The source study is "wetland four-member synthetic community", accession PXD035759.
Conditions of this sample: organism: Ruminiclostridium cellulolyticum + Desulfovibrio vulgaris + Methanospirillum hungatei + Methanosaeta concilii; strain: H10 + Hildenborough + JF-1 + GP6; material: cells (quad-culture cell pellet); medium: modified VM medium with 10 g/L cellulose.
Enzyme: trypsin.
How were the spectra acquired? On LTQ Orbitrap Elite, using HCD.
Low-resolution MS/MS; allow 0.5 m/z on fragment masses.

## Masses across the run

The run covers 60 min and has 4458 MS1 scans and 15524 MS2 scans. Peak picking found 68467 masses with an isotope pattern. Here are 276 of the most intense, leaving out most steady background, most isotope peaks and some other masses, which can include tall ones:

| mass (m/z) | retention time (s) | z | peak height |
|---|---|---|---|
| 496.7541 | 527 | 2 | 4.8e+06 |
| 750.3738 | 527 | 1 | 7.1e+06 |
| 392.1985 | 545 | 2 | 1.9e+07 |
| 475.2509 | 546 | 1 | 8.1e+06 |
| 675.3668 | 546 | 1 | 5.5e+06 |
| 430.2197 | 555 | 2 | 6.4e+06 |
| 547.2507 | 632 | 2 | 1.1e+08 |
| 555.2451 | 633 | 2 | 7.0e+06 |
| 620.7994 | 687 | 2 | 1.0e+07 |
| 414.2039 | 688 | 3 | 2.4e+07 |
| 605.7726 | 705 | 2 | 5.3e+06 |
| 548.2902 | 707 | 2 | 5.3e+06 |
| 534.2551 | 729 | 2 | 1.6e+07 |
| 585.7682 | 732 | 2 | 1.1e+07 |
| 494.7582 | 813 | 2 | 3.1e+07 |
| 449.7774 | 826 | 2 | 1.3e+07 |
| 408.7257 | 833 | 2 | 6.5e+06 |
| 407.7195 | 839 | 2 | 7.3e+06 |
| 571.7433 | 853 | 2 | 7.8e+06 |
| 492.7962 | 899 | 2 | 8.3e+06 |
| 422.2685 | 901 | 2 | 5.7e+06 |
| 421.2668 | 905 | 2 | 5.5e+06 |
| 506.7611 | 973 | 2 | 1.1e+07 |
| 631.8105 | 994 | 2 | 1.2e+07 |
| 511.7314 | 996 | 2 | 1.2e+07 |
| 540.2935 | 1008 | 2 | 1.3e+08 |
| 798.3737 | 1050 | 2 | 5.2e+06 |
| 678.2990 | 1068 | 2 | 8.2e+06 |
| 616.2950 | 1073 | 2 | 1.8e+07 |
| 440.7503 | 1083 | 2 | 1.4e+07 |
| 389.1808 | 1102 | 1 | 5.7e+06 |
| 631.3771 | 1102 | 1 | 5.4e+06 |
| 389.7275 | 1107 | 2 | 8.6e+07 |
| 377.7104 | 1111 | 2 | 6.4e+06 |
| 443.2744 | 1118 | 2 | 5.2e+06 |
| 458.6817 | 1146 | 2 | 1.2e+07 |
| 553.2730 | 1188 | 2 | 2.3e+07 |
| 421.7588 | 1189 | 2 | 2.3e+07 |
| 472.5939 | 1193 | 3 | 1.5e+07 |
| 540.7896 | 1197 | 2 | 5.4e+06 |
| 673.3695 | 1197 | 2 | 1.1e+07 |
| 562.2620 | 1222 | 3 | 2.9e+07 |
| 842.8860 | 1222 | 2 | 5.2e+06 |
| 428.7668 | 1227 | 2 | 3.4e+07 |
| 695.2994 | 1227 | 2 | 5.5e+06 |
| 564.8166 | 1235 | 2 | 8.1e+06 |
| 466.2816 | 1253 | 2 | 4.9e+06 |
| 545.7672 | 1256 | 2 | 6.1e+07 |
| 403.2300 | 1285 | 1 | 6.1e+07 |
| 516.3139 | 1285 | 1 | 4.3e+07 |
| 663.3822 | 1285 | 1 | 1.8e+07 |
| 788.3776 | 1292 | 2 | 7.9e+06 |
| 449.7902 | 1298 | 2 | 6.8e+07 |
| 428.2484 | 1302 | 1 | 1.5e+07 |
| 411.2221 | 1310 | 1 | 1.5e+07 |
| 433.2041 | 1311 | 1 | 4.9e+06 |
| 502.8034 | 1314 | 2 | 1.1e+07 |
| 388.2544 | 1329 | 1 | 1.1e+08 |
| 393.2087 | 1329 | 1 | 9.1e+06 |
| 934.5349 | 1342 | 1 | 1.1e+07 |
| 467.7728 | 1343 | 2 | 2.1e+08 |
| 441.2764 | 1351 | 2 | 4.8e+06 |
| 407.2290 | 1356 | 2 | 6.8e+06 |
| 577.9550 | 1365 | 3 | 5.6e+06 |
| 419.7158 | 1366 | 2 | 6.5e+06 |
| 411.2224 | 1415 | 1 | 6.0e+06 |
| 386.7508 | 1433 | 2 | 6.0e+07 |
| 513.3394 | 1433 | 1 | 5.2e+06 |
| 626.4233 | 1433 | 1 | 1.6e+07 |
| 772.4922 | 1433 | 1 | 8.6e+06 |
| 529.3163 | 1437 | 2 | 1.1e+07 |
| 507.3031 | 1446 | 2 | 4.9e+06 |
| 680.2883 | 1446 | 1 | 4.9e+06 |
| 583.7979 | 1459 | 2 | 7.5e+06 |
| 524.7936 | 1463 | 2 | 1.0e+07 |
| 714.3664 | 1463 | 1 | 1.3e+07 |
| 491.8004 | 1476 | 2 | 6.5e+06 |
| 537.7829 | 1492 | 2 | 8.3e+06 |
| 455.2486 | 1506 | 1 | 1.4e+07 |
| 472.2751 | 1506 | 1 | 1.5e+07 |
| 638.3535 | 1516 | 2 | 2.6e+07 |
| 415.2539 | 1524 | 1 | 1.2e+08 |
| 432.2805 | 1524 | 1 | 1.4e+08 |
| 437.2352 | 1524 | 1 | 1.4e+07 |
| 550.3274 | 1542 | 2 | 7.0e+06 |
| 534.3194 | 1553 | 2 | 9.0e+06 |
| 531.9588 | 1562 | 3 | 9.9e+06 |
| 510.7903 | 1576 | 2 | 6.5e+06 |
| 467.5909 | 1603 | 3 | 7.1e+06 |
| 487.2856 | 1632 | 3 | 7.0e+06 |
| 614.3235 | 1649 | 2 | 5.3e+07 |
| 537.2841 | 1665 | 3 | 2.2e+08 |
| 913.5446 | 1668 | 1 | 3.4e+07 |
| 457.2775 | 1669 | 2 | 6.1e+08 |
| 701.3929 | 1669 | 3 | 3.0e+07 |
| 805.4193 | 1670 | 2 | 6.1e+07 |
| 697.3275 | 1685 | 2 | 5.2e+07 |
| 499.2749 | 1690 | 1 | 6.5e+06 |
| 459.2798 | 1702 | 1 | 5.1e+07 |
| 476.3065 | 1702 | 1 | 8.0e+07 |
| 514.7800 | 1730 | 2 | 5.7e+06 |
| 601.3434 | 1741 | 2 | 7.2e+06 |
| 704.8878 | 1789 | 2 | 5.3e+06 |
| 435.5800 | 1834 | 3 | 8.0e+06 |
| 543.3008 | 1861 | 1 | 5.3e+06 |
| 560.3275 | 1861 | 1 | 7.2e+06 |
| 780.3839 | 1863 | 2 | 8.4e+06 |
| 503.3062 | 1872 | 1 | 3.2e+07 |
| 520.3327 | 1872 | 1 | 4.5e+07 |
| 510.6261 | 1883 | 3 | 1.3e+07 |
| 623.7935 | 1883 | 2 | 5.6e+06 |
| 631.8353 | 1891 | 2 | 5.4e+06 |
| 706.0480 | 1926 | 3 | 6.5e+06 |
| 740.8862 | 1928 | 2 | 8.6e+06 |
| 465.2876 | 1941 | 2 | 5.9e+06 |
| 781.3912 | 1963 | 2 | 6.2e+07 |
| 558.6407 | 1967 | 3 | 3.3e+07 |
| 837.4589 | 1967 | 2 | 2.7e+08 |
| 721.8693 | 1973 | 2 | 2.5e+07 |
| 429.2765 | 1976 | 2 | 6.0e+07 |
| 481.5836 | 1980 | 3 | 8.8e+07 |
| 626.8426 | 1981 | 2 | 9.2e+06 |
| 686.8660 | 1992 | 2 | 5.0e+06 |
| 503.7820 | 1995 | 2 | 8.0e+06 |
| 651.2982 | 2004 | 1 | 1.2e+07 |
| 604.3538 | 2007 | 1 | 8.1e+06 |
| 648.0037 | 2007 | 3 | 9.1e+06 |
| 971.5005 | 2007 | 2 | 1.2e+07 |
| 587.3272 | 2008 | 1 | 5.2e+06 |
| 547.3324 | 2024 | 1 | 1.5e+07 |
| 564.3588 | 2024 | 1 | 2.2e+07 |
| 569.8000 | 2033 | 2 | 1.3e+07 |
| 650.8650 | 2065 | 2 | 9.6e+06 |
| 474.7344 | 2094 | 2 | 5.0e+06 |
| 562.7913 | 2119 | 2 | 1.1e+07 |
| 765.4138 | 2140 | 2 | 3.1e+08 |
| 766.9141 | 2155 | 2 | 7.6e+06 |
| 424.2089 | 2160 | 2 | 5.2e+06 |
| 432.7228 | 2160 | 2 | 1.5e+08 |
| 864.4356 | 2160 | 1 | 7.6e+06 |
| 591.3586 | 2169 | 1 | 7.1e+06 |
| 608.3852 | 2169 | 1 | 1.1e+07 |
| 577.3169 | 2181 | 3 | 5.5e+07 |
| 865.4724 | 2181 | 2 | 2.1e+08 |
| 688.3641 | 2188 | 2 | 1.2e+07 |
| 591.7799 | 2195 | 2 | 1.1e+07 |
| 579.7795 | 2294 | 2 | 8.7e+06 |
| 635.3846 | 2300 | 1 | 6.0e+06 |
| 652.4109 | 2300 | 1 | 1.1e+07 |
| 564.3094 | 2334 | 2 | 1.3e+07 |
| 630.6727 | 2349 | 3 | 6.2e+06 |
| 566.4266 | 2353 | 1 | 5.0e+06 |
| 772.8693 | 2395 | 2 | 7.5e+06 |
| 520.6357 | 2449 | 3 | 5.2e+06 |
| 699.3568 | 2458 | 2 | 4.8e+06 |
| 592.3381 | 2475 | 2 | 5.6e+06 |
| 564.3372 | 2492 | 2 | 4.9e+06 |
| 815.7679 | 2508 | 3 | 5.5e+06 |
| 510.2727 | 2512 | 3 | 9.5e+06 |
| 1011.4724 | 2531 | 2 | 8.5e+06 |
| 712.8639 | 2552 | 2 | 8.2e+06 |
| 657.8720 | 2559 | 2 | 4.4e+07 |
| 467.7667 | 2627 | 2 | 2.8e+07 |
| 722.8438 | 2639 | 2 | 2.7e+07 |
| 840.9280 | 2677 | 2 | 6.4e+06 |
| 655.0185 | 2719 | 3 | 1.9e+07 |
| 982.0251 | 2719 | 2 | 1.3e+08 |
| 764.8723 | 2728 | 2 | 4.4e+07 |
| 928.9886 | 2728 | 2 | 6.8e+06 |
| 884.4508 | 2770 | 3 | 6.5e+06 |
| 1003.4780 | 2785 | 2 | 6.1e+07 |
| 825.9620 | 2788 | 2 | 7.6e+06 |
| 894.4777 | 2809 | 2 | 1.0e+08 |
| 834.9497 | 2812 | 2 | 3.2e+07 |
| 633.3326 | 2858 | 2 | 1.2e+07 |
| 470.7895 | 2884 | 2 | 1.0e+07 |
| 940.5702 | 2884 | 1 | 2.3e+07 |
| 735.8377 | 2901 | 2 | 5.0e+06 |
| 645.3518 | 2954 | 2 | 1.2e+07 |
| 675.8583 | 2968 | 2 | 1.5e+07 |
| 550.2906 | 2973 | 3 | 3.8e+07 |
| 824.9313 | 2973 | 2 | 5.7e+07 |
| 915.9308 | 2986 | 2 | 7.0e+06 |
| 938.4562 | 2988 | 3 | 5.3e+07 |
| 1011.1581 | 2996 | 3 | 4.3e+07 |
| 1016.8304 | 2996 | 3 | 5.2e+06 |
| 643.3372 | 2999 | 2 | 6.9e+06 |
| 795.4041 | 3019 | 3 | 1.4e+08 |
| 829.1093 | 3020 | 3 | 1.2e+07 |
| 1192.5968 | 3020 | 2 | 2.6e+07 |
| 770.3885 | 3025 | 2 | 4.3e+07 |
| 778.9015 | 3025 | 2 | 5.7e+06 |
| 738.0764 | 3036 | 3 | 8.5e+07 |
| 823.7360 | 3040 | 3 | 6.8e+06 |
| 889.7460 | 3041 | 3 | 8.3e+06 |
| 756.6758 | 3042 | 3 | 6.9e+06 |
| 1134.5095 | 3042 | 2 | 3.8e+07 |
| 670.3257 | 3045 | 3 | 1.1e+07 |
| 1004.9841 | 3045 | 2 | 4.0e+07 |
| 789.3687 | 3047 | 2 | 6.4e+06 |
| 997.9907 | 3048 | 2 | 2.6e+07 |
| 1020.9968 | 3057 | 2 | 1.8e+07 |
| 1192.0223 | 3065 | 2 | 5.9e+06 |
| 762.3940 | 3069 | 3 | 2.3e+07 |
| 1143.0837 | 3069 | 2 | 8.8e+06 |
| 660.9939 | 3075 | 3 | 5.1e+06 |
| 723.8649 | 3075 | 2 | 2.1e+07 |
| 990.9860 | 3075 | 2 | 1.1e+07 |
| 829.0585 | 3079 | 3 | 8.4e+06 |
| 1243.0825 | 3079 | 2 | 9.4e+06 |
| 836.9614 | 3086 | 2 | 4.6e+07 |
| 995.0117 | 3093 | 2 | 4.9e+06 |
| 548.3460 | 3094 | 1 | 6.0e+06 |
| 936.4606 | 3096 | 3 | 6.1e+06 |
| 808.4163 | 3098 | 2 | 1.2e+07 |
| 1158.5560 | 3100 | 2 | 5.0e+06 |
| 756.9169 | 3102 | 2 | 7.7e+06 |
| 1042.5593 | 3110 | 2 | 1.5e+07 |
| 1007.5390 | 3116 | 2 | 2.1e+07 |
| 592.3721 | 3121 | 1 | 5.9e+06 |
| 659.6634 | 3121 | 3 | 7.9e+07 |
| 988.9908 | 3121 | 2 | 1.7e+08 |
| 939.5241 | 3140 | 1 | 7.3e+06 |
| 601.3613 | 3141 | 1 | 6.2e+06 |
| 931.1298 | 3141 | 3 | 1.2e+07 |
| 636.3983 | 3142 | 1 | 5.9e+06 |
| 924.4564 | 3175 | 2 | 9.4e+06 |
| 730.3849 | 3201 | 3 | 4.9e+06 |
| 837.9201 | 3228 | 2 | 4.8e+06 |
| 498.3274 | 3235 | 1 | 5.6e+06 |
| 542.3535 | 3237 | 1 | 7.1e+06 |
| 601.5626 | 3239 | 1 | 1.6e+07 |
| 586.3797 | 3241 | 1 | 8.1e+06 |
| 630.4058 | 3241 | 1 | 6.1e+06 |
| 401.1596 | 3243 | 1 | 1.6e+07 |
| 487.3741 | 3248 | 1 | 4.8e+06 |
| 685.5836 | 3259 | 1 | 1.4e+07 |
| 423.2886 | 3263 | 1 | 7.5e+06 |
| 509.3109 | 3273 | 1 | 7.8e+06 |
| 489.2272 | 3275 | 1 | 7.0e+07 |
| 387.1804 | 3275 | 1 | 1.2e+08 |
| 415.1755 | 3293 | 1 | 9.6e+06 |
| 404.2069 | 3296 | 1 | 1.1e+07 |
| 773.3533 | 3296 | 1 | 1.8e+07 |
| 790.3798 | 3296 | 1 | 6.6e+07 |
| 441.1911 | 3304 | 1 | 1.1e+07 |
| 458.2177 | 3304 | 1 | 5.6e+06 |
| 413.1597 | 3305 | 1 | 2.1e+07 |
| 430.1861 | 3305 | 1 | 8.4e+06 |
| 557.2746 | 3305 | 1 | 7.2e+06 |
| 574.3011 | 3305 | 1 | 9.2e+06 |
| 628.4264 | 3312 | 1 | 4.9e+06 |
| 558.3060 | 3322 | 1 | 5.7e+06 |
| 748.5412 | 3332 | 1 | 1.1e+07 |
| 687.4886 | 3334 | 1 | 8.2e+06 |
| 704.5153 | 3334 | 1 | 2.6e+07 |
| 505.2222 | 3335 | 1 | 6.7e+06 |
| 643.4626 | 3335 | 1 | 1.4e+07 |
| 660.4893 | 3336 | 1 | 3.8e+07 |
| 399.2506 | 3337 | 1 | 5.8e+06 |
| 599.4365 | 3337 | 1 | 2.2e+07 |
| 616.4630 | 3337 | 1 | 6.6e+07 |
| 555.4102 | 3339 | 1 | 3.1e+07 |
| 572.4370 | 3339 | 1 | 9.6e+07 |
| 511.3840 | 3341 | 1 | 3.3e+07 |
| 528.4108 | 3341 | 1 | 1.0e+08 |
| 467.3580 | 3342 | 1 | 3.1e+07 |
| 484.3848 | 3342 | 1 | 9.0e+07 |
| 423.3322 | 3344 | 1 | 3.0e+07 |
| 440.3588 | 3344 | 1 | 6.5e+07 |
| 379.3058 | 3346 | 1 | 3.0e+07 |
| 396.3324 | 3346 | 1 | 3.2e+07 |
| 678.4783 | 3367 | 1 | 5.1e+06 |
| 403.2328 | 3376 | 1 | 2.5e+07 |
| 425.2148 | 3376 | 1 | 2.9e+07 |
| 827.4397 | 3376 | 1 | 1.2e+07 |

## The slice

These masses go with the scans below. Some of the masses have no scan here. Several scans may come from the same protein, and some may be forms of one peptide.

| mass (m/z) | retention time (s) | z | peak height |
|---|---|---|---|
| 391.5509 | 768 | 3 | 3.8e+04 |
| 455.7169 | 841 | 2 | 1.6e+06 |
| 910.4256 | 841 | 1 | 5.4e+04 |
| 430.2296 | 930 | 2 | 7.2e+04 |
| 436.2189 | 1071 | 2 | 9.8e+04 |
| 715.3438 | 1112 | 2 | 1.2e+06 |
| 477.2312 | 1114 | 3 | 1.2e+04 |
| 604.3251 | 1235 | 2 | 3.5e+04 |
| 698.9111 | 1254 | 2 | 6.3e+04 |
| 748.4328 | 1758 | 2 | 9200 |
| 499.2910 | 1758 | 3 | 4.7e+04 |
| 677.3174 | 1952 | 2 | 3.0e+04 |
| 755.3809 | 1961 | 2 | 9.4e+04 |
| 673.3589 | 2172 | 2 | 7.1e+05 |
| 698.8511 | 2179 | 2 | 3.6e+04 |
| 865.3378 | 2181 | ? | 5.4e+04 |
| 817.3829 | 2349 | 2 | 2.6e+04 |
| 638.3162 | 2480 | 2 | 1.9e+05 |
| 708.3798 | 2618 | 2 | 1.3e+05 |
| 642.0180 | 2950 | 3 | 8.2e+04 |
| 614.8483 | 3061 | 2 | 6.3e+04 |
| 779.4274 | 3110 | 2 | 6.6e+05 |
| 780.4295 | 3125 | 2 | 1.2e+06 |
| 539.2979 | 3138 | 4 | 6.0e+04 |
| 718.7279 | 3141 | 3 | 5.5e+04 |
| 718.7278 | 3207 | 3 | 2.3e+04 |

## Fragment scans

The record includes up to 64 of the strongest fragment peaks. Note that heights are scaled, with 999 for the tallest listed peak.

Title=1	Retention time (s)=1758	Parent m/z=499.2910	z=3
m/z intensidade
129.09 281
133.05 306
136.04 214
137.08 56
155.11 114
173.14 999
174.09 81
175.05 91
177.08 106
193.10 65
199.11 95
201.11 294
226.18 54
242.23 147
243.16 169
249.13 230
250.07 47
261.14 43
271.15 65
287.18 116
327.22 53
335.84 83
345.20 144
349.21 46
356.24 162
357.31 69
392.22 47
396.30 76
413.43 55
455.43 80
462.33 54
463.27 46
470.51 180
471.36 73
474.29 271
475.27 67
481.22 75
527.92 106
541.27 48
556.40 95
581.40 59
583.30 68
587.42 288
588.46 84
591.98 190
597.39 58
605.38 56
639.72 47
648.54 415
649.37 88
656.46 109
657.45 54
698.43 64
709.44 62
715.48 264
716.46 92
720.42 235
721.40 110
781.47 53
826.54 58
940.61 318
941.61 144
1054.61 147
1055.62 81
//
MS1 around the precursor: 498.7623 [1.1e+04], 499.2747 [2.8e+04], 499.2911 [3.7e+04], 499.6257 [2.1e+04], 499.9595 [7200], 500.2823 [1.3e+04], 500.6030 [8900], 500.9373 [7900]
Peptide call: SLLKNPQQIEGIR - secure, 99%
From: Methionine aminopeptidase (map, B8I1L6)
Marked peaks: 175.05 y(1) | 345.20 y(3) | 474.29 y(4) | 587.42 y(5) | 715.48 y(6) | 940.61 y(8) | 1054.61 y(9) | 527.92 y(9)^2 | 591.98 y(10)^2 | 648.54 y(11)^2 | 201.11 b(2) | 556.40 b(5) | 781.47 b(7) | 455.43 b(8)^2 | 271.15 y(2)-NH3 | 698.43 y(6)-NH3 | 349.21 y(6)-H2O^2 | 173.14 a(2) | 470.51 y(12)^3 or y(8)^2 | 475.27 y(4) iso1 | 588.46 y(5) iso1 | 716.46 y(6) iso1 | 941.61 y(8) iso1 | 1055.62 y(9) iso1

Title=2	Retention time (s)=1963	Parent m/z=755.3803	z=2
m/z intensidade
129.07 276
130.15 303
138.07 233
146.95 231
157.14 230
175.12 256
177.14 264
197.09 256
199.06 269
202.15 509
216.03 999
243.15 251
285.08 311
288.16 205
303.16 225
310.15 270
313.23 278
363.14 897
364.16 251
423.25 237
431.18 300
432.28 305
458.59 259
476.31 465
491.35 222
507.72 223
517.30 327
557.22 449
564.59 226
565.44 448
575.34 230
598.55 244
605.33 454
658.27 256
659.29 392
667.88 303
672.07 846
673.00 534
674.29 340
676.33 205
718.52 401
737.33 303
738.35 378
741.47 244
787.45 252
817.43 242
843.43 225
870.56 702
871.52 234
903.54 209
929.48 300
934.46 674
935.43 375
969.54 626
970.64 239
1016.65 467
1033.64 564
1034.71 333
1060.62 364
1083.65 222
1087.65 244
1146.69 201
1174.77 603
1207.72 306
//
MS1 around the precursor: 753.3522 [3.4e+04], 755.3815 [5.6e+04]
Peptide call: SNTFNEVLNGTSVK - secure, 99%
From: cellulase (Ccel_0379, B8I5U7)
Marked peaks: 491.35 y(5) | 605.33 y(6) | 718.52 y(7) | 817.43 y(8) | 1060.62 y(10) | 1207.72 y(11) | 202.15 b(2) | 303.16 b(3) | 129.07 y(1)-H2O | 285.08 b(3)-H2O | 432.28 b(4)-H2O | 676.33 b(6)-NH3

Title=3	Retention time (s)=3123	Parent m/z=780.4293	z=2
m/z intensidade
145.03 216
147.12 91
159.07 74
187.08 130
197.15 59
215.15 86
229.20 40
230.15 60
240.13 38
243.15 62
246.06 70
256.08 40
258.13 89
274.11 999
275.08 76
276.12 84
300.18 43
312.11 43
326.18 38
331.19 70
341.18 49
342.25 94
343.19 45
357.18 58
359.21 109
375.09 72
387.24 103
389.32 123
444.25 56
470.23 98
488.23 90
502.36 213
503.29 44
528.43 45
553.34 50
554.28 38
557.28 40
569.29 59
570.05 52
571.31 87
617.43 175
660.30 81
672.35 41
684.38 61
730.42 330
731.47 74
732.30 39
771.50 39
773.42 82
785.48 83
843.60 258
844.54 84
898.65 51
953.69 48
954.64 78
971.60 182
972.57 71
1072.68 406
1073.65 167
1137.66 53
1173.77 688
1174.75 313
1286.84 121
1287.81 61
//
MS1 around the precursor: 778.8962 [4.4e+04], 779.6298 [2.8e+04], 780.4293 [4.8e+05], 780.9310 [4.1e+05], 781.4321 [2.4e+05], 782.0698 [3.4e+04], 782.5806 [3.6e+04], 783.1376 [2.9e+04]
Peptide call: SGEITTQILDLLEK - secure, 99%
From: Methionine aminopeptidase (map, B8I1L6)
Marked peaks: 147.12 y(1) | 276.12 y(2) | 389.32 y(3) | 502.36 y(4) | 617.43 y(5) | 730.42 y(6) | 843.60 y(7) | 971.60 y(8) | 1072.68 y(9) | 1173.77 y(10) | 1286.84 y(11) | 145.03 b(2) | 274.11 b(3) | 387.24 b(4) | 488.23 b(5) | 258.13 y(2)-H2O | 953.69 y(8)-H2O | 954.64 y(8)-NH3 | 256.08 b(3)-H2O | 470.23 b(5)-H2O | 571.31 b(6)-H2O | 246.06 a(3) | 359.21 a(4) | 771.50 prec-H2O^2 | 503.29 y(4) iso1 | 731.47 y(6) iso1 | 844.54 y(7) iso1 | 972.57 y(8) iso1 | 1073.65 y(9) iso1 | 1174.75 y(10) iso1 | 1287.81 y(11) iso1

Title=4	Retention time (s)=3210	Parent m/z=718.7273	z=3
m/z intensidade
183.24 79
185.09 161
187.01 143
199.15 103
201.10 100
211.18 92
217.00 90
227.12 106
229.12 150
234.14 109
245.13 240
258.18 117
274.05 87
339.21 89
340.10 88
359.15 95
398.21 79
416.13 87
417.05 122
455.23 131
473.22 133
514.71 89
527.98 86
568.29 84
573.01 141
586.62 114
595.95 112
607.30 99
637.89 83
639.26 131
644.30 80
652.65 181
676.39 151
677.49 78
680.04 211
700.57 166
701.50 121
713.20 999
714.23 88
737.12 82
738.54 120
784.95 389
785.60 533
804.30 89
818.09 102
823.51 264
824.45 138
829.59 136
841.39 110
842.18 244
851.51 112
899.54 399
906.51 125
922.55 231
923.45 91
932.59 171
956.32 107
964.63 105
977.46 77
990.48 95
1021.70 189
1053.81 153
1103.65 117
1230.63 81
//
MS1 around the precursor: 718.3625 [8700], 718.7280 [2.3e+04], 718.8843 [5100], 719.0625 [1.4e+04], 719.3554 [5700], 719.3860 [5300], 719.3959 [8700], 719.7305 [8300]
Peptide call: EDIDLPIKEHLIVELYSK - secure, 99%
From: Small ribosomal subunit protein uS4 (rpsD, B8I807)
Marked peaks: 234.14 y(2) | 199.15 y(3)^2 | 639.26 y(5) | 738.54 y(6) | 851.51 y(7) | 964.63 y(8) | 1230.63 y(10) | 680.04 y(11)^2 | 784.95 y(13)^2 | 841.39 y(14)^2 | 245.13 b(2) | 473.22 b(4) | 595.95 b(10)^2 | 652.65 b(11)^2 | 227.12 b(2)-H2O | 455.23 b(4)-H2O | 568.29 b(5)-H2O | 906.51 b(8)-H2O | 713.20 prec-H2O^3

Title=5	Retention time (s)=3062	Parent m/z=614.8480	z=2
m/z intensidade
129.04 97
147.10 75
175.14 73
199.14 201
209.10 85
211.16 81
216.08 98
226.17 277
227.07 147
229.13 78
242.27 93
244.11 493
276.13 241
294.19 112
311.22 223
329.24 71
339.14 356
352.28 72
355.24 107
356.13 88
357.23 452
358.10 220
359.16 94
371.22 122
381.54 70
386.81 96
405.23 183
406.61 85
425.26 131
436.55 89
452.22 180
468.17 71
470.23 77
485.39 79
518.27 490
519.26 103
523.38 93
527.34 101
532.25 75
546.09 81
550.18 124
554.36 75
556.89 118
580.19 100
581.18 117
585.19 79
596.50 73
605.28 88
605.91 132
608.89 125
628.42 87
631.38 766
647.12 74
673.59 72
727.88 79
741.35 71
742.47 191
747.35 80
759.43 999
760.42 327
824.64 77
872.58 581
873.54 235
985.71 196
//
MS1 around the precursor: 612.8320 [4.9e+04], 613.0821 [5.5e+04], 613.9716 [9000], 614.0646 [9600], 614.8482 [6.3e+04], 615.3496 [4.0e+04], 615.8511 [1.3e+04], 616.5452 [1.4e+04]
Peptide call: ENLLQILETR - secure, 99%
From: Small ribosomal subunit protein uS4 (rpsD, B8I807)
Marked peaks: 175.14 y(1) | 276.13 y(2) | 405.23 y(3) | 518.27 y(4) | 631.38 y(5) | 759.43 y(6) | 872.58 y(7) | 985.71 y(8) | 244.11 b(2) | 357.23 b(3) | 470.23 b(4) | 824.64 b(7) | 741.35 y(6)-H2O | 742.47 y(6)-NH3 | 226.17 b(2)-H2O | 339.14 b(3)-H2O | 452.22 b(4)-H2O | 216.08 a(2) | 329.24 a(3) | 605.91 prec-H2O^2 | 519.26 y(4) iso1 | 760.42 y(6) iso1 | 873.54 y(7) iso1

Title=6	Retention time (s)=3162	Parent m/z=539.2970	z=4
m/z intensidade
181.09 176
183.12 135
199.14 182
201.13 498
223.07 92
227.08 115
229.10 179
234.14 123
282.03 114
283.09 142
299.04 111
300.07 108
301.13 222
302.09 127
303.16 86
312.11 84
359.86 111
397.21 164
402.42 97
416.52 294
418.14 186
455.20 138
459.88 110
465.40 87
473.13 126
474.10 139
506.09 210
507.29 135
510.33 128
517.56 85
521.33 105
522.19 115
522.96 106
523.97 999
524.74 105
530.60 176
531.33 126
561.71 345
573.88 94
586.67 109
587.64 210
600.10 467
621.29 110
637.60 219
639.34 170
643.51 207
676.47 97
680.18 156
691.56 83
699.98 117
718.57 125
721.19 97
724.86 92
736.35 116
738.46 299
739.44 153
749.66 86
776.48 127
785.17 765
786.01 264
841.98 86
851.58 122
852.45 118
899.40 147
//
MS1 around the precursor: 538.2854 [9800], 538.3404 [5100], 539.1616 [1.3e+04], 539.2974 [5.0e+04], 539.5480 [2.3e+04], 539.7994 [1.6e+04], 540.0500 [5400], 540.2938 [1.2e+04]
The same neutral mass as scan 4, in a different charge state. Recurring here: scan 4's b(4), y(2), y(5), y(6), y(7), y(11)^2 and y(13)^2.
Peptide call: EDIDLPIKEHLIVELYSK - secure, 99%
From: Small ribosomal subunit protein uS4 (rpsD, B8I807)
Marked peaks: 234.14 y(2) | 397.21 y(3) | 510.33 y(4) | 639.34 y(5) | 738.46 y(6) | 851.58 y(7) | 680.18 y(11)^2 | 736.35 y(12)^2 | 785.17 y(13)^2 | 523.97 y(13)^3 | 561.71 y(14)^3 | 600.10 y(15)^3 | 473.13 b(4) | 227.08 b(2)-H2O | 455.20 b(4)-H2O | 739.44 y(6) iso1

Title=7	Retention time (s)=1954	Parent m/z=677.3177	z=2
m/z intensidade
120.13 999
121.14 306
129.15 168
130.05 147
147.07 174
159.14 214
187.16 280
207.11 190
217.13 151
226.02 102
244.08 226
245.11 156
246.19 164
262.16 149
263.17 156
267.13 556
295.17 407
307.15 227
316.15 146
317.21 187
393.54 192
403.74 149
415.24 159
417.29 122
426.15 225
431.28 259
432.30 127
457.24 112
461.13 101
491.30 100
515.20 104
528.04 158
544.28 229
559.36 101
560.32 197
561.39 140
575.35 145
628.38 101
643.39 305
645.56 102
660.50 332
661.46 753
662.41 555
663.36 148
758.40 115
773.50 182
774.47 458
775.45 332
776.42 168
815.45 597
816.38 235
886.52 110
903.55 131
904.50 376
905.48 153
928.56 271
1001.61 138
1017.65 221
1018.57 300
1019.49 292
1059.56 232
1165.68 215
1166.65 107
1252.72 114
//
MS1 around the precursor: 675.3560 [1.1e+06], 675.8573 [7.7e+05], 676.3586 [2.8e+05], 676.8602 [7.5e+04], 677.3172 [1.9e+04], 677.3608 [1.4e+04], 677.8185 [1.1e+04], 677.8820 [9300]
Peptide call: MYMIGDVSPNAR - secure, 99%
From: Methionine aminopeptidase (map, B8I1L6)
Marked peaks: 246.19 y(2) | 457.24 y(4) | 544.28 y(5) | 643.39 y(6) | 758.40 y(7) | 815.45 y(8) | 928.56 y(9) | 1059.56 y(10) | 295.17 b(2) | 426.15 b(3) | 267.13 a(2) | 816.38 y(8) iso1

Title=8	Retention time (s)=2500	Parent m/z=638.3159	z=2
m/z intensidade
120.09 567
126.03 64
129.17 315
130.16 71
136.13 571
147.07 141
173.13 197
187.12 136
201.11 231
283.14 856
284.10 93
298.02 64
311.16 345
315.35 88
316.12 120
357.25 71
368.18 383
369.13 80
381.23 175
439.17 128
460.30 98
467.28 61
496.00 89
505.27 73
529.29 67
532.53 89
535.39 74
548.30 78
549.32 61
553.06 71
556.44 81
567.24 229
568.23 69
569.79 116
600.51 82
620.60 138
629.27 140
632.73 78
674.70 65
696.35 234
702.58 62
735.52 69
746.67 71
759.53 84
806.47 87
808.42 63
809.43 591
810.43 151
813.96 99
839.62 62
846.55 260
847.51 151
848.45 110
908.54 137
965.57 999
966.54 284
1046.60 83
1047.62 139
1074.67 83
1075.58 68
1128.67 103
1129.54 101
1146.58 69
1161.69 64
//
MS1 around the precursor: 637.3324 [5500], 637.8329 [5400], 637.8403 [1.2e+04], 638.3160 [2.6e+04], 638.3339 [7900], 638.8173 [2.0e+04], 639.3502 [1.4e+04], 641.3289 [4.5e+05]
Peptide call: FYGVLEGQ(deam)FSK - secure, 98%
From: Small ribosomal subunit protein uS4 (rpsD, B8I807)
Marked peaks: 147.07 y(1) | 381.23 y(3) | 567.24 y(5) | 696.35 y(6) | 809.43 y(7) | 908.54 y(8) | 965.57 y(9) | 1128.67 y(10) | 311.16 b(2) | 368.18 b(3) | 467.28 b(4) | 1129.54 b(10) | 129.17 y(1)-H2O | 283.14 a(2) | 439.17 a(4) | 629.27 prec-H2O^2 | 136.13 immonium Y | 369.13 b(3) iso1 | 568.23 y(5) iso1 | 810.43 y(7) iso1 | 966.54 y(9) iso1

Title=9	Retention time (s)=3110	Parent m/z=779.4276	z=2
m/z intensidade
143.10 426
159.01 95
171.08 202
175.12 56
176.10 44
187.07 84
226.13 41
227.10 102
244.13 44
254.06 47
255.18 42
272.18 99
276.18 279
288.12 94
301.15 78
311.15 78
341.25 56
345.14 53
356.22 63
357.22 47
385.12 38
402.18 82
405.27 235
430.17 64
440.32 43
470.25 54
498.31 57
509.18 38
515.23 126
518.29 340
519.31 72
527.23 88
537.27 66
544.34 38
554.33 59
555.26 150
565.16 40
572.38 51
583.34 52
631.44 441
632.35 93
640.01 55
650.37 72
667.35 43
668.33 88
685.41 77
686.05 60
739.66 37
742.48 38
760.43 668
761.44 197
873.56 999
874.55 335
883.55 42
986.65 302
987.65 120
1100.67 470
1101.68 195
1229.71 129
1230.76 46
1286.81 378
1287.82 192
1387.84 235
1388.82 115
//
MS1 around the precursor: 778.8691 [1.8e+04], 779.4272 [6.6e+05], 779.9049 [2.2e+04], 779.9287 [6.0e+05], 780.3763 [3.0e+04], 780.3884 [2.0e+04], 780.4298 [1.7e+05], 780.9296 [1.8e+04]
Against scan 5, this peptide measures about 329.16 Da heavier. Shared peaks include scan 5's y(1), y(2), y(3), y(4) and y(5).
Peptide call: GITGENLLQ(deam)ILETR - secure, 98%
From: Small ribosomal subunit protein uS4 (rpsD, B8I807)
Marked peaks: 175.12 y(1) | 276.18 y(2) | 405.27 y(3) | 518.29 y(4) | 631.44 y(5) | 760.43 y(6) | 873.56 y(7) | 986.65 y(8) | 1100.67 y(9) | 1229.71 y(10) | 1286.81 y(11) | 1387.84 y(12) | 171.08 b(2) | 272.18 b(3) | 572.38 b(6) | 685.41 b(7) | 742.48 y(6)-H2O | 254.06 b(3)-H2O | 311.15 b(4)-H2O | 440.32 b(5)-H2O | 554.33 b(6)-H2O | 555.26 b(6)-NH3 | 667.35 b(7)-H2O | 668.33 b(7)-NH3 | 143.10 a(2) | 244.13 a(3) | 301.15 a(4) | 430.17 a(5) | 544.34 a(6) | 519.31 y(4) iso1 | 632.35 y(5) iso1 | 761.44 y(6) iso1 | 874.55 y(7) iso1 | 987.65 y(8) iso1 | 1101.68 y(9) iso1 | 1230.76 y(10) iso1 | 1287.82 y(11) iso1 | 1388.82 y(12) iso1

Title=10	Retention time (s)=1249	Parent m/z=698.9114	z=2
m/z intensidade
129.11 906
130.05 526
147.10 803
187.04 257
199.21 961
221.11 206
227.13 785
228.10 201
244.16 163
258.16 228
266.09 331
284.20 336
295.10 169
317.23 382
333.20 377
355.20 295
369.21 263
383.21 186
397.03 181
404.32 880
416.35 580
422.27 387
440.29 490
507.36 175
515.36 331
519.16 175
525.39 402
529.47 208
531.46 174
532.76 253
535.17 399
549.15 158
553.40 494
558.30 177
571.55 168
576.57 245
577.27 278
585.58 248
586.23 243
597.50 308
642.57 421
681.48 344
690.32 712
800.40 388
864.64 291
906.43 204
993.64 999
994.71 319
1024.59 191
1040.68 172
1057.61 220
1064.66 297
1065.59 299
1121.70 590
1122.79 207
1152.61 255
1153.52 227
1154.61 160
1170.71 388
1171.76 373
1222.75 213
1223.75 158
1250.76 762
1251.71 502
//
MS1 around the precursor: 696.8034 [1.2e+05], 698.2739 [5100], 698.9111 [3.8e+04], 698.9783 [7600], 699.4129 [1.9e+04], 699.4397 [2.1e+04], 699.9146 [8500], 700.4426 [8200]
Peptide call: IILTRPAVEAGEK - secure, 99%
From: PhoH-like protein (Ccel_0574, B8I731)
Marked peaks: 147.10 y(1) | 333.20 y(3) | 404.32 y(4) | 800.40 y(8) | 1057.61 y(10) | 529.47 y(10)^2 | 1170.71 y(11) | 642.57 y(12)^2 | 227.13 b(2) | 597.50 b(5) | 864.64 b(8) | 993.64 b(9) | 1064.66 b(10) | 1121.70 b(11) | 1250.76 b(12) | 129.11 y(1)-H2O | 258.16 y(2)-H2O | 1152.61 y(11)-H2O | 199.21 a(2) | 1222.75 a(12) | 690.32 prec-H2O^2 | 994.71 b(9) iso1 | 1122.79 b(11) iso1 | 1153.52 y(11)-H2O iso1 | 1251.71 b(12) iso1

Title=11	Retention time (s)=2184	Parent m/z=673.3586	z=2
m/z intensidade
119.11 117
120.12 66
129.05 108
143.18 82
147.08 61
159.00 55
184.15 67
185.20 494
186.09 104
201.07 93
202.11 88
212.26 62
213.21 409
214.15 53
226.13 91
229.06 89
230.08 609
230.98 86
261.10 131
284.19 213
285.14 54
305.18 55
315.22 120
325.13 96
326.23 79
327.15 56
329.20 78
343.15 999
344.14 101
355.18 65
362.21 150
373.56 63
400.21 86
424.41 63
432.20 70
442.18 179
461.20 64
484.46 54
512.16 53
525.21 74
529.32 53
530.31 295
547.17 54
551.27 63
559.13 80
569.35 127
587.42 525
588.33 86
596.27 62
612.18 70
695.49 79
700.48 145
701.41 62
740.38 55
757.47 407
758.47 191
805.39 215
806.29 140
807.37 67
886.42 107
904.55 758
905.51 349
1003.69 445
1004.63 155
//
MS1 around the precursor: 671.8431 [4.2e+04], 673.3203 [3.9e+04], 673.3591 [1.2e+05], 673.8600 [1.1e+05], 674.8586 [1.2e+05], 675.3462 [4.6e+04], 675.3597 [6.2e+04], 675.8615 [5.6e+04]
Peptide call: NDIVFGIGPAGTGK - secure, 99%
From: PhoH-like protein (Ccel_0574, B8I731)
Marked peaks: 147.08 y(1) | 305.18 y(3) | 362.21 y(4) | 530.31 y(6) | 587.42 y(7) | 700.48 y(8) | 757.47 y(9) | 904.55 y(10) | 1003.69 y(11) | 559.13 y(12)^2 | 230.08 b(2) | 343.15 b(3) | 442.18 b(4) | 129.05 y(1)-H2O | 569.35 y(7)-H2O | 740.38 y(9)-NH3 | 886.42 y(10)-H2O | 325.13 b(3)-H2O | 315.22 a(3) | 120.12 immonium F | 588.33 y(7) iso1 | 701.41 y(8) iso1 | 758.47 y(9) iso1 | 905.51 y(10) iso1 | 1004.63 y(11) iso1

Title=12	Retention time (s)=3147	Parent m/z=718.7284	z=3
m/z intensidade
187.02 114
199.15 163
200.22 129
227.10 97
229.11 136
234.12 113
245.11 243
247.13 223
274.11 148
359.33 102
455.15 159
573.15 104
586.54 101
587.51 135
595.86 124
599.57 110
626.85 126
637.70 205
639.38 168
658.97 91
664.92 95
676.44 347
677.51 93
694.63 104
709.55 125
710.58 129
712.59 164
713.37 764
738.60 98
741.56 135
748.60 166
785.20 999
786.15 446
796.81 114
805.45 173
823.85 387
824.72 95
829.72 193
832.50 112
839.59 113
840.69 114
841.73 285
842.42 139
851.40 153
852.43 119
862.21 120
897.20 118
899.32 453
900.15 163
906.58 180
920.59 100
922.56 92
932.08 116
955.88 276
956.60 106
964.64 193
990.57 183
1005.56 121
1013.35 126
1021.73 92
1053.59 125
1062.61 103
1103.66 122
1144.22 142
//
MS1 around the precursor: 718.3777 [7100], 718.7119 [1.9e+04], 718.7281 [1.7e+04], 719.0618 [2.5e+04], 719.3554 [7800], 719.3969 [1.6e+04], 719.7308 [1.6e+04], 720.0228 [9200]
Same precursor as scan 4. Shared peaks include scan 4's y(2), y(3)^2, y(5), y(6), y(7), y(8), y(13)^2 and y(14)^2.
Peptide call: EDIDLPIKEHLIVELYSK - secure, 99%
From: Small ribosomal subunit protein uS4 (rpsD, B8I807)
Marked peaks: 234.12 y(2) | 199.15 y(3)^2 | 639.38 y(5) | 738.60 y(6) | 851.40 y(7) | 964.64 y(8) | 785.20 y(13)^2 | 841.73 y(14)^2 | 899.32 y(15)^2 | 955.88 y(16)^2 | 637.70 y(16)^3 | 1013.35 y(17)^2 | 245.11 b(2) | 1053.59 b(9) | 595.86 b(10)^2 | 227.10 b(2)-H2O | 455.15 b(4)-H2O | 906.58 b(8)-H2O

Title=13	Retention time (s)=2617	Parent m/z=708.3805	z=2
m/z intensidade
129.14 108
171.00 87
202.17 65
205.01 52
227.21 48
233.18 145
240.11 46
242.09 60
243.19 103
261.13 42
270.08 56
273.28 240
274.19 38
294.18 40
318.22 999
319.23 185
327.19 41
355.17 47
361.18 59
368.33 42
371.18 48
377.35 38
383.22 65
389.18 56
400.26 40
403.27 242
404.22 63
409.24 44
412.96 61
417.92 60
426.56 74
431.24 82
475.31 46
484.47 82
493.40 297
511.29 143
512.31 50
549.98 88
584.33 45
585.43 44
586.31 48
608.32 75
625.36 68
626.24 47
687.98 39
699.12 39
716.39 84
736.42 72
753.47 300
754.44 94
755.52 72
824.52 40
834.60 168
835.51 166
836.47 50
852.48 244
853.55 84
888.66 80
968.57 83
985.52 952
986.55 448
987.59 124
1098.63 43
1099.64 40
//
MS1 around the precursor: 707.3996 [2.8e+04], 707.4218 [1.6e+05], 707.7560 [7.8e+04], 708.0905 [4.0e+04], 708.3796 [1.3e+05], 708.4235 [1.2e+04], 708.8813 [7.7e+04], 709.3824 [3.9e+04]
Peptide call: LGFLPGDLQNKVD - secure, 99%
From: PhoH-like protein (Ccel_0574, B8I731)
Marked peaks: 233.18 y(2) | 361.18 y(3) | 475.31 y(4) | 716.39 y(6) | 888.66 y(8) | 985.52 y(9) | 493.40 y(9)^2 | 1098.63 y(10) | 549.98 y(10)^2 | 171.00 b(2) | 318.22 b(3) | 431.24 b(4) | 586.31 y(5)-NH3 | 968.57 y(9)-NH3 | 484.47 y(9)-H2O^2 | 511.29 b(5)-NH3 | 403.27 a(4) | 512.31 b(5)-NH3 iso1 | 986.55 y(9) iso1

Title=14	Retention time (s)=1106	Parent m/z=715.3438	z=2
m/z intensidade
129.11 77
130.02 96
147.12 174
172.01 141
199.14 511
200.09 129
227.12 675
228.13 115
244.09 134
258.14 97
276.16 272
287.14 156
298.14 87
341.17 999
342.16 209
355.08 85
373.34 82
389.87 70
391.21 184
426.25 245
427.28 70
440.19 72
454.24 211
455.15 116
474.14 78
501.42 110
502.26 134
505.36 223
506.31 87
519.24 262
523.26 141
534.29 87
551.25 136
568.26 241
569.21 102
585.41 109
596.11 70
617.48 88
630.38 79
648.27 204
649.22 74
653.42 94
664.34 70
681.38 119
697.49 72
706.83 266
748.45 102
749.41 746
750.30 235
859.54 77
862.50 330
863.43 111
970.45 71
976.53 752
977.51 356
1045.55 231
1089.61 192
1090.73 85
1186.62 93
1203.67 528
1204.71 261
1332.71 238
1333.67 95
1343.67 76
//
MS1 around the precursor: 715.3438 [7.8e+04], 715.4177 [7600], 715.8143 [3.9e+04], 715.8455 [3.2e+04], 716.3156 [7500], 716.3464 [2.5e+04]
Peptide call: PENINITEQDEK - secure, 99%
From: Magnesium transporter MgtE intracellular domain-containing protein (Ccel_2046, B8I3P9)
Marked peaks: 147.12 y(1) | 276.16 y(2) | 391.21 y(3) | 519.24 y(4) | 648.27 y(5) | 749.41 y(6) | 862.50 y(7) | 976.53 y(8) | 1089.61 y(9) | 1203.67 y(10) | 1332.71 y(11) | 227.12 b(2) | 341.17 b(3) | 454.24 b(4) | 568.26 b(5) | 681.38 b(6) | 129.11 y(1)-H2O | 258.14 y(2)-H2O | 502.26 y(4)-NH3 | 630.38 y(5)-H2O | 1186.62 y(10)-NH3 | 551.25 b(5)-NH3 | 664.34 b(6)-NH3 | 199.14 a(2) | 426.25 a(4) | 653.42 a(6) | 569.21 b(5) iso1 | 649.22 y(5) iso1 | 750.30 y(6) iso1 | 863.43 y(7) iso1 | 977.51 y(8) iso1 | 1090.73 y(9) iso1 | 1204.71 y(10) iso1 | 1333.67 y(11) iso1

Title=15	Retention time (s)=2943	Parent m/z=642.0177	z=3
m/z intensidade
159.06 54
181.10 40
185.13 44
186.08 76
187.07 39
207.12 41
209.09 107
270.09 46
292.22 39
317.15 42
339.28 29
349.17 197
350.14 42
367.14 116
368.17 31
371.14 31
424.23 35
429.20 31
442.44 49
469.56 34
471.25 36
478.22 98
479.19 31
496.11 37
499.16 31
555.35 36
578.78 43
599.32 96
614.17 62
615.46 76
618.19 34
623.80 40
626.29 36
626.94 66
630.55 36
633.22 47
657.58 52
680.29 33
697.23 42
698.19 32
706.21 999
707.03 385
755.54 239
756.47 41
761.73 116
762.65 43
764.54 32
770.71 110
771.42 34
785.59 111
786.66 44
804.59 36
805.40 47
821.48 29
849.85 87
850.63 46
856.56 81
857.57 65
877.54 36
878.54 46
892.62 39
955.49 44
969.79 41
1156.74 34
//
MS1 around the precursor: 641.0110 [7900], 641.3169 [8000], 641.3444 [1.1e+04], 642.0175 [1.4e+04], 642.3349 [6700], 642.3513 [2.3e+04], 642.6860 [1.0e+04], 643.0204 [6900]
Peptide call: EPGTEPSAGELAGLINKIK - secure, 99%
From: Periplasmic solute binding protein (Ccel_1156, B8I013)
Marked peaks: 615.46 y(5) | 785.59 y(7) | 856.56 y(8) | 969.79 y(9) | 657.58 y(13)^2 | 706.21 y(14)^2 | 770.71 y(15)^2 | 849.85 y(17)^2 | 955.49 b(10) | 478.22 b(10)^2 | 761.73 y(15)-H2O^2 | 209.09 b(2)-H2O | 680.29 b(7)-H2O | 367.14 b(4)-H2O or y(10)^3 | 786.66 y(7) iso1

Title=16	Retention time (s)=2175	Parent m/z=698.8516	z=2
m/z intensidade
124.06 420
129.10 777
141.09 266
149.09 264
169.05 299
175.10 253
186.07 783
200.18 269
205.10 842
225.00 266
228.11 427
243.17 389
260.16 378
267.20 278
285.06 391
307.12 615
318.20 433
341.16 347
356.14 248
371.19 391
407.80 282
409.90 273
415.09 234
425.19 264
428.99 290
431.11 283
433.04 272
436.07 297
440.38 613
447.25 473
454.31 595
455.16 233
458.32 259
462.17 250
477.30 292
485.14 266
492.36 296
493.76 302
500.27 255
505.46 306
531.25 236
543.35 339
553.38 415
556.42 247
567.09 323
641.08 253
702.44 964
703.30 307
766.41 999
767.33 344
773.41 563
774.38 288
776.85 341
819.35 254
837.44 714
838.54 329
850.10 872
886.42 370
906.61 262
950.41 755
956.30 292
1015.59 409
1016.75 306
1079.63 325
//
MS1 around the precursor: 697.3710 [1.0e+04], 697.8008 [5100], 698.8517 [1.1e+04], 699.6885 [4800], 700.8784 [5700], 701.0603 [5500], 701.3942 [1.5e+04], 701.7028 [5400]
Peptide call: GM(ox)IEIAPLAYM(ox)R - secure, 99%
From: PhoH-like protein (Ccel_0574, B8I731)
Marked peaks: 175.10 y(1) | 485.14 y(3) | 556.42 y(4) | 766.41 y(6) | 837.44 y(7) | 950.41 y(8) | 1079.63 y(9) | 205.10 b(2) | 318.20 b(3) | 447.25 b(4) | 531.25 y(9)-H2O^2 | 767.33 y(6) iso1 | 838.54 y(7) iso1

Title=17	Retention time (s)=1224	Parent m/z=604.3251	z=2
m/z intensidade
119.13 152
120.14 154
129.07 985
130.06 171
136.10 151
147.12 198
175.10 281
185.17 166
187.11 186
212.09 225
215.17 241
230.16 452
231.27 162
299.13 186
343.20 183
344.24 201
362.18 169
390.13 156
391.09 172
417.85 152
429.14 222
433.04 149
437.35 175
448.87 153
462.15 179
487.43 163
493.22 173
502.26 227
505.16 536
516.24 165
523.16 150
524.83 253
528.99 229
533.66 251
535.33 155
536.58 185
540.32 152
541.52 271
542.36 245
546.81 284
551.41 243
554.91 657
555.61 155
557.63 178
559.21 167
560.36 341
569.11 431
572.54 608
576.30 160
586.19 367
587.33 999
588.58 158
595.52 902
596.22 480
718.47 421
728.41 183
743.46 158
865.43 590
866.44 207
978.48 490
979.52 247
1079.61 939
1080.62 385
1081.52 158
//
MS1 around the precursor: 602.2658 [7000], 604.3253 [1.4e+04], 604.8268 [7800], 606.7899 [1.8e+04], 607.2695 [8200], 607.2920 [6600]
Peptide call: KTLFNVNTDR - secure, 99%
From: ThiJ/PfpI domain protein (Ccel_2090, B8I402)
Marked peaks: 175.10 y(1) | 391.09 y(3) | 505.16 y(4) | 718.47 y(6) | 865.43 y(7) | 978.48 y(8) | 1079.61 y(9) | 540.32 y(9)^2 | 230.16 b(2) | 343.20 b(3) | 212.09 b(2)-H2O | 587.33 b(5)-NH3 or y(5)-NH3 | 595.52 prec-H2O^2 | 120.14 immonium F | 866.44 y(7) iso1 | 979.52 y(8) iso1 | 1080.62 y(9) iso1

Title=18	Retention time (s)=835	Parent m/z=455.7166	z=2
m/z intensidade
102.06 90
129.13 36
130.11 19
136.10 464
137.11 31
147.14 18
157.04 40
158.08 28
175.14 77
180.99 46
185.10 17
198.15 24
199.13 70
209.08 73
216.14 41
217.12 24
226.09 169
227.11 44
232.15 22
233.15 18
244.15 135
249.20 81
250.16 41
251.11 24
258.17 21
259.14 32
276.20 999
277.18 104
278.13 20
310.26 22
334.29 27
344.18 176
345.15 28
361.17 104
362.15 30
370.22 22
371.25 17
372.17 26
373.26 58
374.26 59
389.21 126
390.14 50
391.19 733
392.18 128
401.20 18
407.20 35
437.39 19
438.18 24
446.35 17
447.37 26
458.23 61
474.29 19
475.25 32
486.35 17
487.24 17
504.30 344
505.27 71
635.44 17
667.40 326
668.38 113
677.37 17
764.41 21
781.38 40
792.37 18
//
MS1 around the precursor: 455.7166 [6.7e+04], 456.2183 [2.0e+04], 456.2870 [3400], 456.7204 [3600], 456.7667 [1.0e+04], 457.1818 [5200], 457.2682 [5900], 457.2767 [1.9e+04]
Peptide call: ENYIDTR - secure, 99%
From: ThiJ/PfpI domain protein (Ccel_2090, B8I402)
Marked peaks: 175.14 y(1) | 276.20 y(2) | 391.19 y(3) | 504.30 y(4) | 667.40 y(5) | 334.29 y(5)^2 | 781.38 y(6) | 244.15 b(2) | 407.20 b(3) | 157.04 y(1)-H2O | 258.17 y(2)-H2O | 259.14 y(2)-NH3 | 373.26 y(3)-H2O | 374.26 y(3)-NH3 | 764.41 y(6)-NH3 | 226.09 b(2)-H2O | 389.21 b(3)-H2O | 102.06 a(1) | 216.14 a(2) | 136.10 immonium Y | 392.18 y(3) iso1 | 505.27 y(4) iso1 | 668.38 y(5) iso1

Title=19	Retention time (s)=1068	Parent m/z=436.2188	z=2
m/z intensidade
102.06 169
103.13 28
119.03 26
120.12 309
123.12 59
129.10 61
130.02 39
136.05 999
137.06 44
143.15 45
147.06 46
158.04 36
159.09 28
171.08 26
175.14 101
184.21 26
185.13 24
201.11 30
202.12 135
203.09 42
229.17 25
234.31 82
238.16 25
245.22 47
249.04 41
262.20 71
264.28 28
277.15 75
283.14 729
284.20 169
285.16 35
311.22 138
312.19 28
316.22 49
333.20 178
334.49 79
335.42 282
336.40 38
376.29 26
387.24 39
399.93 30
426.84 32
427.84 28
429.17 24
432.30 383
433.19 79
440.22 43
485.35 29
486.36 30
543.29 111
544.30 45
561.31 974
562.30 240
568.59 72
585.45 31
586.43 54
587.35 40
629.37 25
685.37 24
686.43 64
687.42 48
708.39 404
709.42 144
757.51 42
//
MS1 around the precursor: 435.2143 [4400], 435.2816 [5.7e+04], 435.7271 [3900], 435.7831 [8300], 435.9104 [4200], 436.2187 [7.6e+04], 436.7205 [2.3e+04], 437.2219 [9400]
Peptide call: YFEVASR - secure, 99%
From: Small ribosomal subunit protein uS4 (rpsD, B8I807)
Marked peaks: 175.14 y(1) | 262.20 y(2) | 333.20 y(3) | 432.30 y(4) | 561.31 y(5) | 708.39 y(6) | 311.22 b(2) | 440.22 b(3) | 316.22 y(3)-NH3 | 543.29 y(5)-H2O | 283.14 a(2) | 120.12 immonium F | 433.19 y(4) iso1 | 562.30 y(5) iso1 | 709.42 y(6) iso1

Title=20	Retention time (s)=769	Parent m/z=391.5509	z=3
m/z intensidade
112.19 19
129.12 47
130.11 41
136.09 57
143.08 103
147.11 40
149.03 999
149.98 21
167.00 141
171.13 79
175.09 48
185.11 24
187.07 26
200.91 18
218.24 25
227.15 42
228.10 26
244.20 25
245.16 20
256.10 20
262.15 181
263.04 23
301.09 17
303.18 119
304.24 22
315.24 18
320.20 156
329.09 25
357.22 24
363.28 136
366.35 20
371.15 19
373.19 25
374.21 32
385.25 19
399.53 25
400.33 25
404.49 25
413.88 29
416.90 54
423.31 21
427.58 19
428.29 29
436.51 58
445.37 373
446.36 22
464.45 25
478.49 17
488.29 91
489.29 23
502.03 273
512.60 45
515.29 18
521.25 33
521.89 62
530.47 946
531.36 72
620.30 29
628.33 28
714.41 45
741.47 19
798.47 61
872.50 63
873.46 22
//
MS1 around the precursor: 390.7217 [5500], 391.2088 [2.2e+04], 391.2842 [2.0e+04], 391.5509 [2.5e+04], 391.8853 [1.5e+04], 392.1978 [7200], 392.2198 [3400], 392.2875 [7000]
Peptide call: LGLGTSRPESR - secure, 99%
From: Small ribosomal subunit protein uS4 (rpsD, B8I807)
Marked peaks: 175.09 y(1) | 262.15 y(2) | 488.29 y(4) | 366.35 y(6)^2 | 416.90 y(7)^2 | 445.37 y(8)^2 | 502.03 y(9)^2 | 530.47 y(10)^2 | 171.13 b(2) | 244.20 y(2)-H2O | 373.19 y(3)-H2O | 374.21 y(3)-NH3 | 143.08 a(2) | 489.29 y(4) iso1

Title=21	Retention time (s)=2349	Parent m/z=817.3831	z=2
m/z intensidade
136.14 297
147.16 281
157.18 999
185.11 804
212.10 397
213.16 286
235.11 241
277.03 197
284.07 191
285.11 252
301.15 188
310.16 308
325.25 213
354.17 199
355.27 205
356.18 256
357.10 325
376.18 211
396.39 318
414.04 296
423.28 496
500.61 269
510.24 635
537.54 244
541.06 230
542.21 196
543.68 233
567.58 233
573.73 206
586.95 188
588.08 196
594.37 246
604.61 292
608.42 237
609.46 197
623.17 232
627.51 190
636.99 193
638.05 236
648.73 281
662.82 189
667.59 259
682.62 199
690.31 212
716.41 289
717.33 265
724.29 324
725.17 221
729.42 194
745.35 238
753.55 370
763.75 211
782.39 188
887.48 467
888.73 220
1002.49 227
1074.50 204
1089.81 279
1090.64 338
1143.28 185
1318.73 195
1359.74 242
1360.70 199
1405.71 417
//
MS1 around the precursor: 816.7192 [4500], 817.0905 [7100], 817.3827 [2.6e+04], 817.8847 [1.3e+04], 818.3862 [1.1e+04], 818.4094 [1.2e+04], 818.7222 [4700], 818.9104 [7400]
Peptide call: unknown

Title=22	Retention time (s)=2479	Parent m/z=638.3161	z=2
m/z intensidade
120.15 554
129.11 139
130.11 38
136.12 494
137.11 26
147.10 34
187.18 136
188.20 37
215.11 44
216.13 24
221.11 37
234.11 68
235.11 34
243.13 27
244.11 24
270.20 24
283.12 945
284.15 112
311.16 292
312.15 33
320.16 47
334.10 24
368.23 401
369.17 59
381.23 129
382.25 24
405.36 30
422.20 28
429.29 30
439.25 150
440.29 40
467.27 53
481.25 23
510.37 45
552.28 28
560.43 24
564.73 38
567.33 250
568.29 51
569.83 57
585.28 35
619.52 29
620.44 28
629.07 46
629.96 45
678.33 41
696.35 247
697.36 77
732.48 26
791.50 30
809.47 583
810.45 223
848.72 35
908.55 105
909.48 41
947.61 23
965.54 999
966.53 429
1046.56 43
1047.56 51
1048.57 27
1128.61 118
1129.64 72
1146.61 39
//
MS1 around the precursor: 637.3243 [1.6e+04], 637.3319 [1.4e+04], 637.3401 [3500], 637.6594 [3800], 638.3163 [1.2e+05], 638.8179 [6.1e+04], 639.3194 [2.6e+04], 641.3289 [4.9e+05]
The same precursor as scan 8 and at about the same time. Recurring here: scan 8's y(1), y(3), y(5), y(6), y(7), y(8), y(9) and y(10).
Peptide call: FYGVLEGQ(deam)FSK - secure, 98%
From: Small ribosomal subunit protein uS4 (rpsD, B8I807)
Marked peaks: 147.10 y(1) | 234.11 y(2) | 381.23 y(3) | 510.37 y(4) | 567.33 y(5) | 696.35 y(6) | 809.47 y(7) | 405.36 y(7)^2 | 908.55 y(8) | 965.54 y(9) | 1128.61 y(10) | 311.16 b(2) | 368.23 b(3) | 467.27 b(4) | 129.11 y(1)-H2O | 678.33 y(6)-H2O | 791.50 y(7)-H2O | 947.61 y(9)-H2O | 283.12 a(2) | 439.25 a(4) | 136.12 immonium Y | 369.17 b(3) iso1 | 382.25 y(3) iso1 | 568.29 y(5) iso1 | 697.36 y(6) iso1 | 810.45 y(7) iso1 | 909.48 y(8) iso1 | 966.53 y(9) iso1

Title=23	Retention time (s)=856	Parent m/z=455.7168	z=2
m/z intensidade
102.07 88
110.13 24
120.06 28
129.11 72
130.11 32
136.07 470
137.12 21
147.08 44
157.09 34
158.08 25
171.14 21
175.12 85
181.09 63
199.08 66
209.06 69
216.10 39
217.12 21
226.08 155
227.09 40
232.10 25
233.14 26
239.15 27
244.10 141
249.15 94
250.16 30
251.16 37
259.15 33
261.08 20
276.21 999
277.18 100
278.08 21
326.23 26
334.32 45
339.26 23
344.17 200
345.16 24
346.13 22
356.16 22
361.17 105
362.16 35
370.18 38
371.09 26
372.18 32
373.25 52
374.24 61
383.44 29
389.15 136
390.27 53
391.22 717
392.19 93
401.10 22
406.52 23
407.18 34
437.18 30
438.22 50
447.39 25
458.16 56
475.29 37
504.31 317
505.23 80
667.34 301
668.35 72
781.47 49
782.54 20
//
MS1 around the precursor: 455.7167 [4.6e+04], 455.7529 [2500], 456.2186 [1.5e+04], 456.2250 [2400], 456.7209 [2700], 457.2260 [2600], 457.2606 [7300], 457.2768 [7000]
Same precursor as scan 18 and at about the same time. The peaks in common include that scan's b(2), b(3), y(1), y(2), y(3), y(4), y(5) and y(6).
Peptide call: ENYIDTR - secure, 99%
From: ThiJ/PfpI domain protein (Ccel_2090, B8I402)
Marked peaks: 175.12 y(1) | 276.21 y(2) | 391.22 y(3) | 504.31 y(4) | 667.34 y(5) | 781.47 y(6) | 244.10 b(2) | 407.18 b(3) | 157.09 y(1)-H2O | 259.15 y(2)-NH3 | 373.25 y(3)-H2O | 226.08 b(2)-H2O | 389.15 b(3)-H2O | 102.07 a(1) | 216.10 a(2) | 136.07 immonium Y | 392.19 y(3) iso1 | 505.23 y(4) iso1 | 668.35 y(5) iso1 | 782.54 y(6) iso1

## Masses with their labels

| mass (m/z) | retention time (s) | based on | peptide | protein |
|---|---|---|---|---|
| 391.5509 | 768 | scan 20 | LGLGTSRPESR | rpsD |
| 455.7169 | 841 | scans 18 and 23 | ENYIDTR | ThiJ/PfpI domain protein (B8I402) |
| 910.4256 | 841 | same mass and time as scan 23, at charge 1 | ENYIDTR | ThiJ/PfpI domain protein (B8I402) |
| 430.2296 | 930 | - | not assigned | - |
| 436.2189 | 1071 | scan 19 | YFEVASR | rpsD |
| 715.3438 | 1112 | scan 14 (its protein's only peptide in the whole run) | PENINITEQDEK | Magnesium transporter MgtE intracellular domain-containing protein (B8I3P9) (rests on one peptide) |
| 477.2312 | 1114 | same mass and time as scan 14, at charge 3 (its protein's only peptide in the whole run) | PENINITEQDEK | Magnesium transporter MgtE intracellular domain-containing protein (B8I3P9) (rests on one peptide) |
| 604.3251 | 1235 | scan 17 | KTLFNVNTDR | ThiJ/PfpI domain protein (B8I402) |
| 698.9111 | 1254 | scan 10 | IILTRPAVEAGEK | PhoH-like protein (B8I731) |
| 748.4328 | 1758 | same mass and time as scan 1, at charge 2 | SLLKNPQQIEGIR | map |
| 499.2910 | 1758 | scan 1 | SLLKNPQQIEGIR | map |
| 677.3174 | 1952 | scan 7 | MYMIGDVSPNAR | map |
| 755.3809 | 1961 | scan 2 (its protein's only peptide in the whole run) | SNTFNEVLNGTSVK | cellulase (B8I5U7) (rests on one peptide) |
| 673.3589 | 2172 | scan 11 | NDIVFGIGPAGTGK | PhoH-like protein (B8I731) |
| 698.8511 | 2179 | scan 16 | GM(ox)IEIAPLAYM(ox)R | PhoH-like protein (B8I731) |
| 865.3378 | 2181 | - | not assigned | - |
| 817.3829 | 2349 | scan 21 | not assigned | - |
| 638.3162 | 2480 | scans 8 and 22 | FYGVLEGQ(deam)FSK | rpsD |
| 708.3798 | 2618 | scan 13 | LGFLPGDLQNKVD | PhoH-like protein (B8I731) |
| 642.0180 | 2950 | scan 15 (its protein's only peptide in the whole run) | EPGTEPSAGELAGLINKIK | Periplasmic solute binding protein (B8I013) (rests on one peptide) |
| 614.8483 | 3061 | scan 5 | ENLLQILETR | rpsD |
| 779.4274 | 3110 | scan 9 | GITGENLLQ(deam)ILETR | rpsD |
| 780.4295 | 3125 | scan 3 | SGEITTQILDLLEK | map |
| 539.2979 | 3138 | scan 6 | EDIDLPIKEHLIVELYSK | rpsD |
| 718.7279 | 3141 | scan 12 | EDIDLPIKEHLIVELYSK | rpsD |
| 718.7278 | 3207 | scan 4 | EDIDLPIKEHLIVELYSK | rpsD |

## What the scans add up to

- Scans 1, 3 and 7: 3 peptides of Methionine aminopeptidase (map, B8I1L6). These scans cover residues 24-36, 38-51 and 132-143 of its 270 residues.
- Scans 4, 5, 6, 8, 9, 12, 19, 20 and 22: 6 peptides of Small ribosomal subunit protein uS4 (rpsD, B8I807). These scans cover residues 66-83, 86-99, 107-117 and 191-208 of its 208 residues.
- Scans 10, 11, 13 and 16: 4 peptides of PhoH-like protein (Ccel_0574, B8I731). These scans cover residues 129-142, 162-187 and 213-224 of its 322 residues.
- Scans 17, 18 and 23: 2 peptides of ThiJ/PfpI domain protein (Ccel_2090, B8I402). These scans cover residues 141-147 and 183-192 of its 192 residues.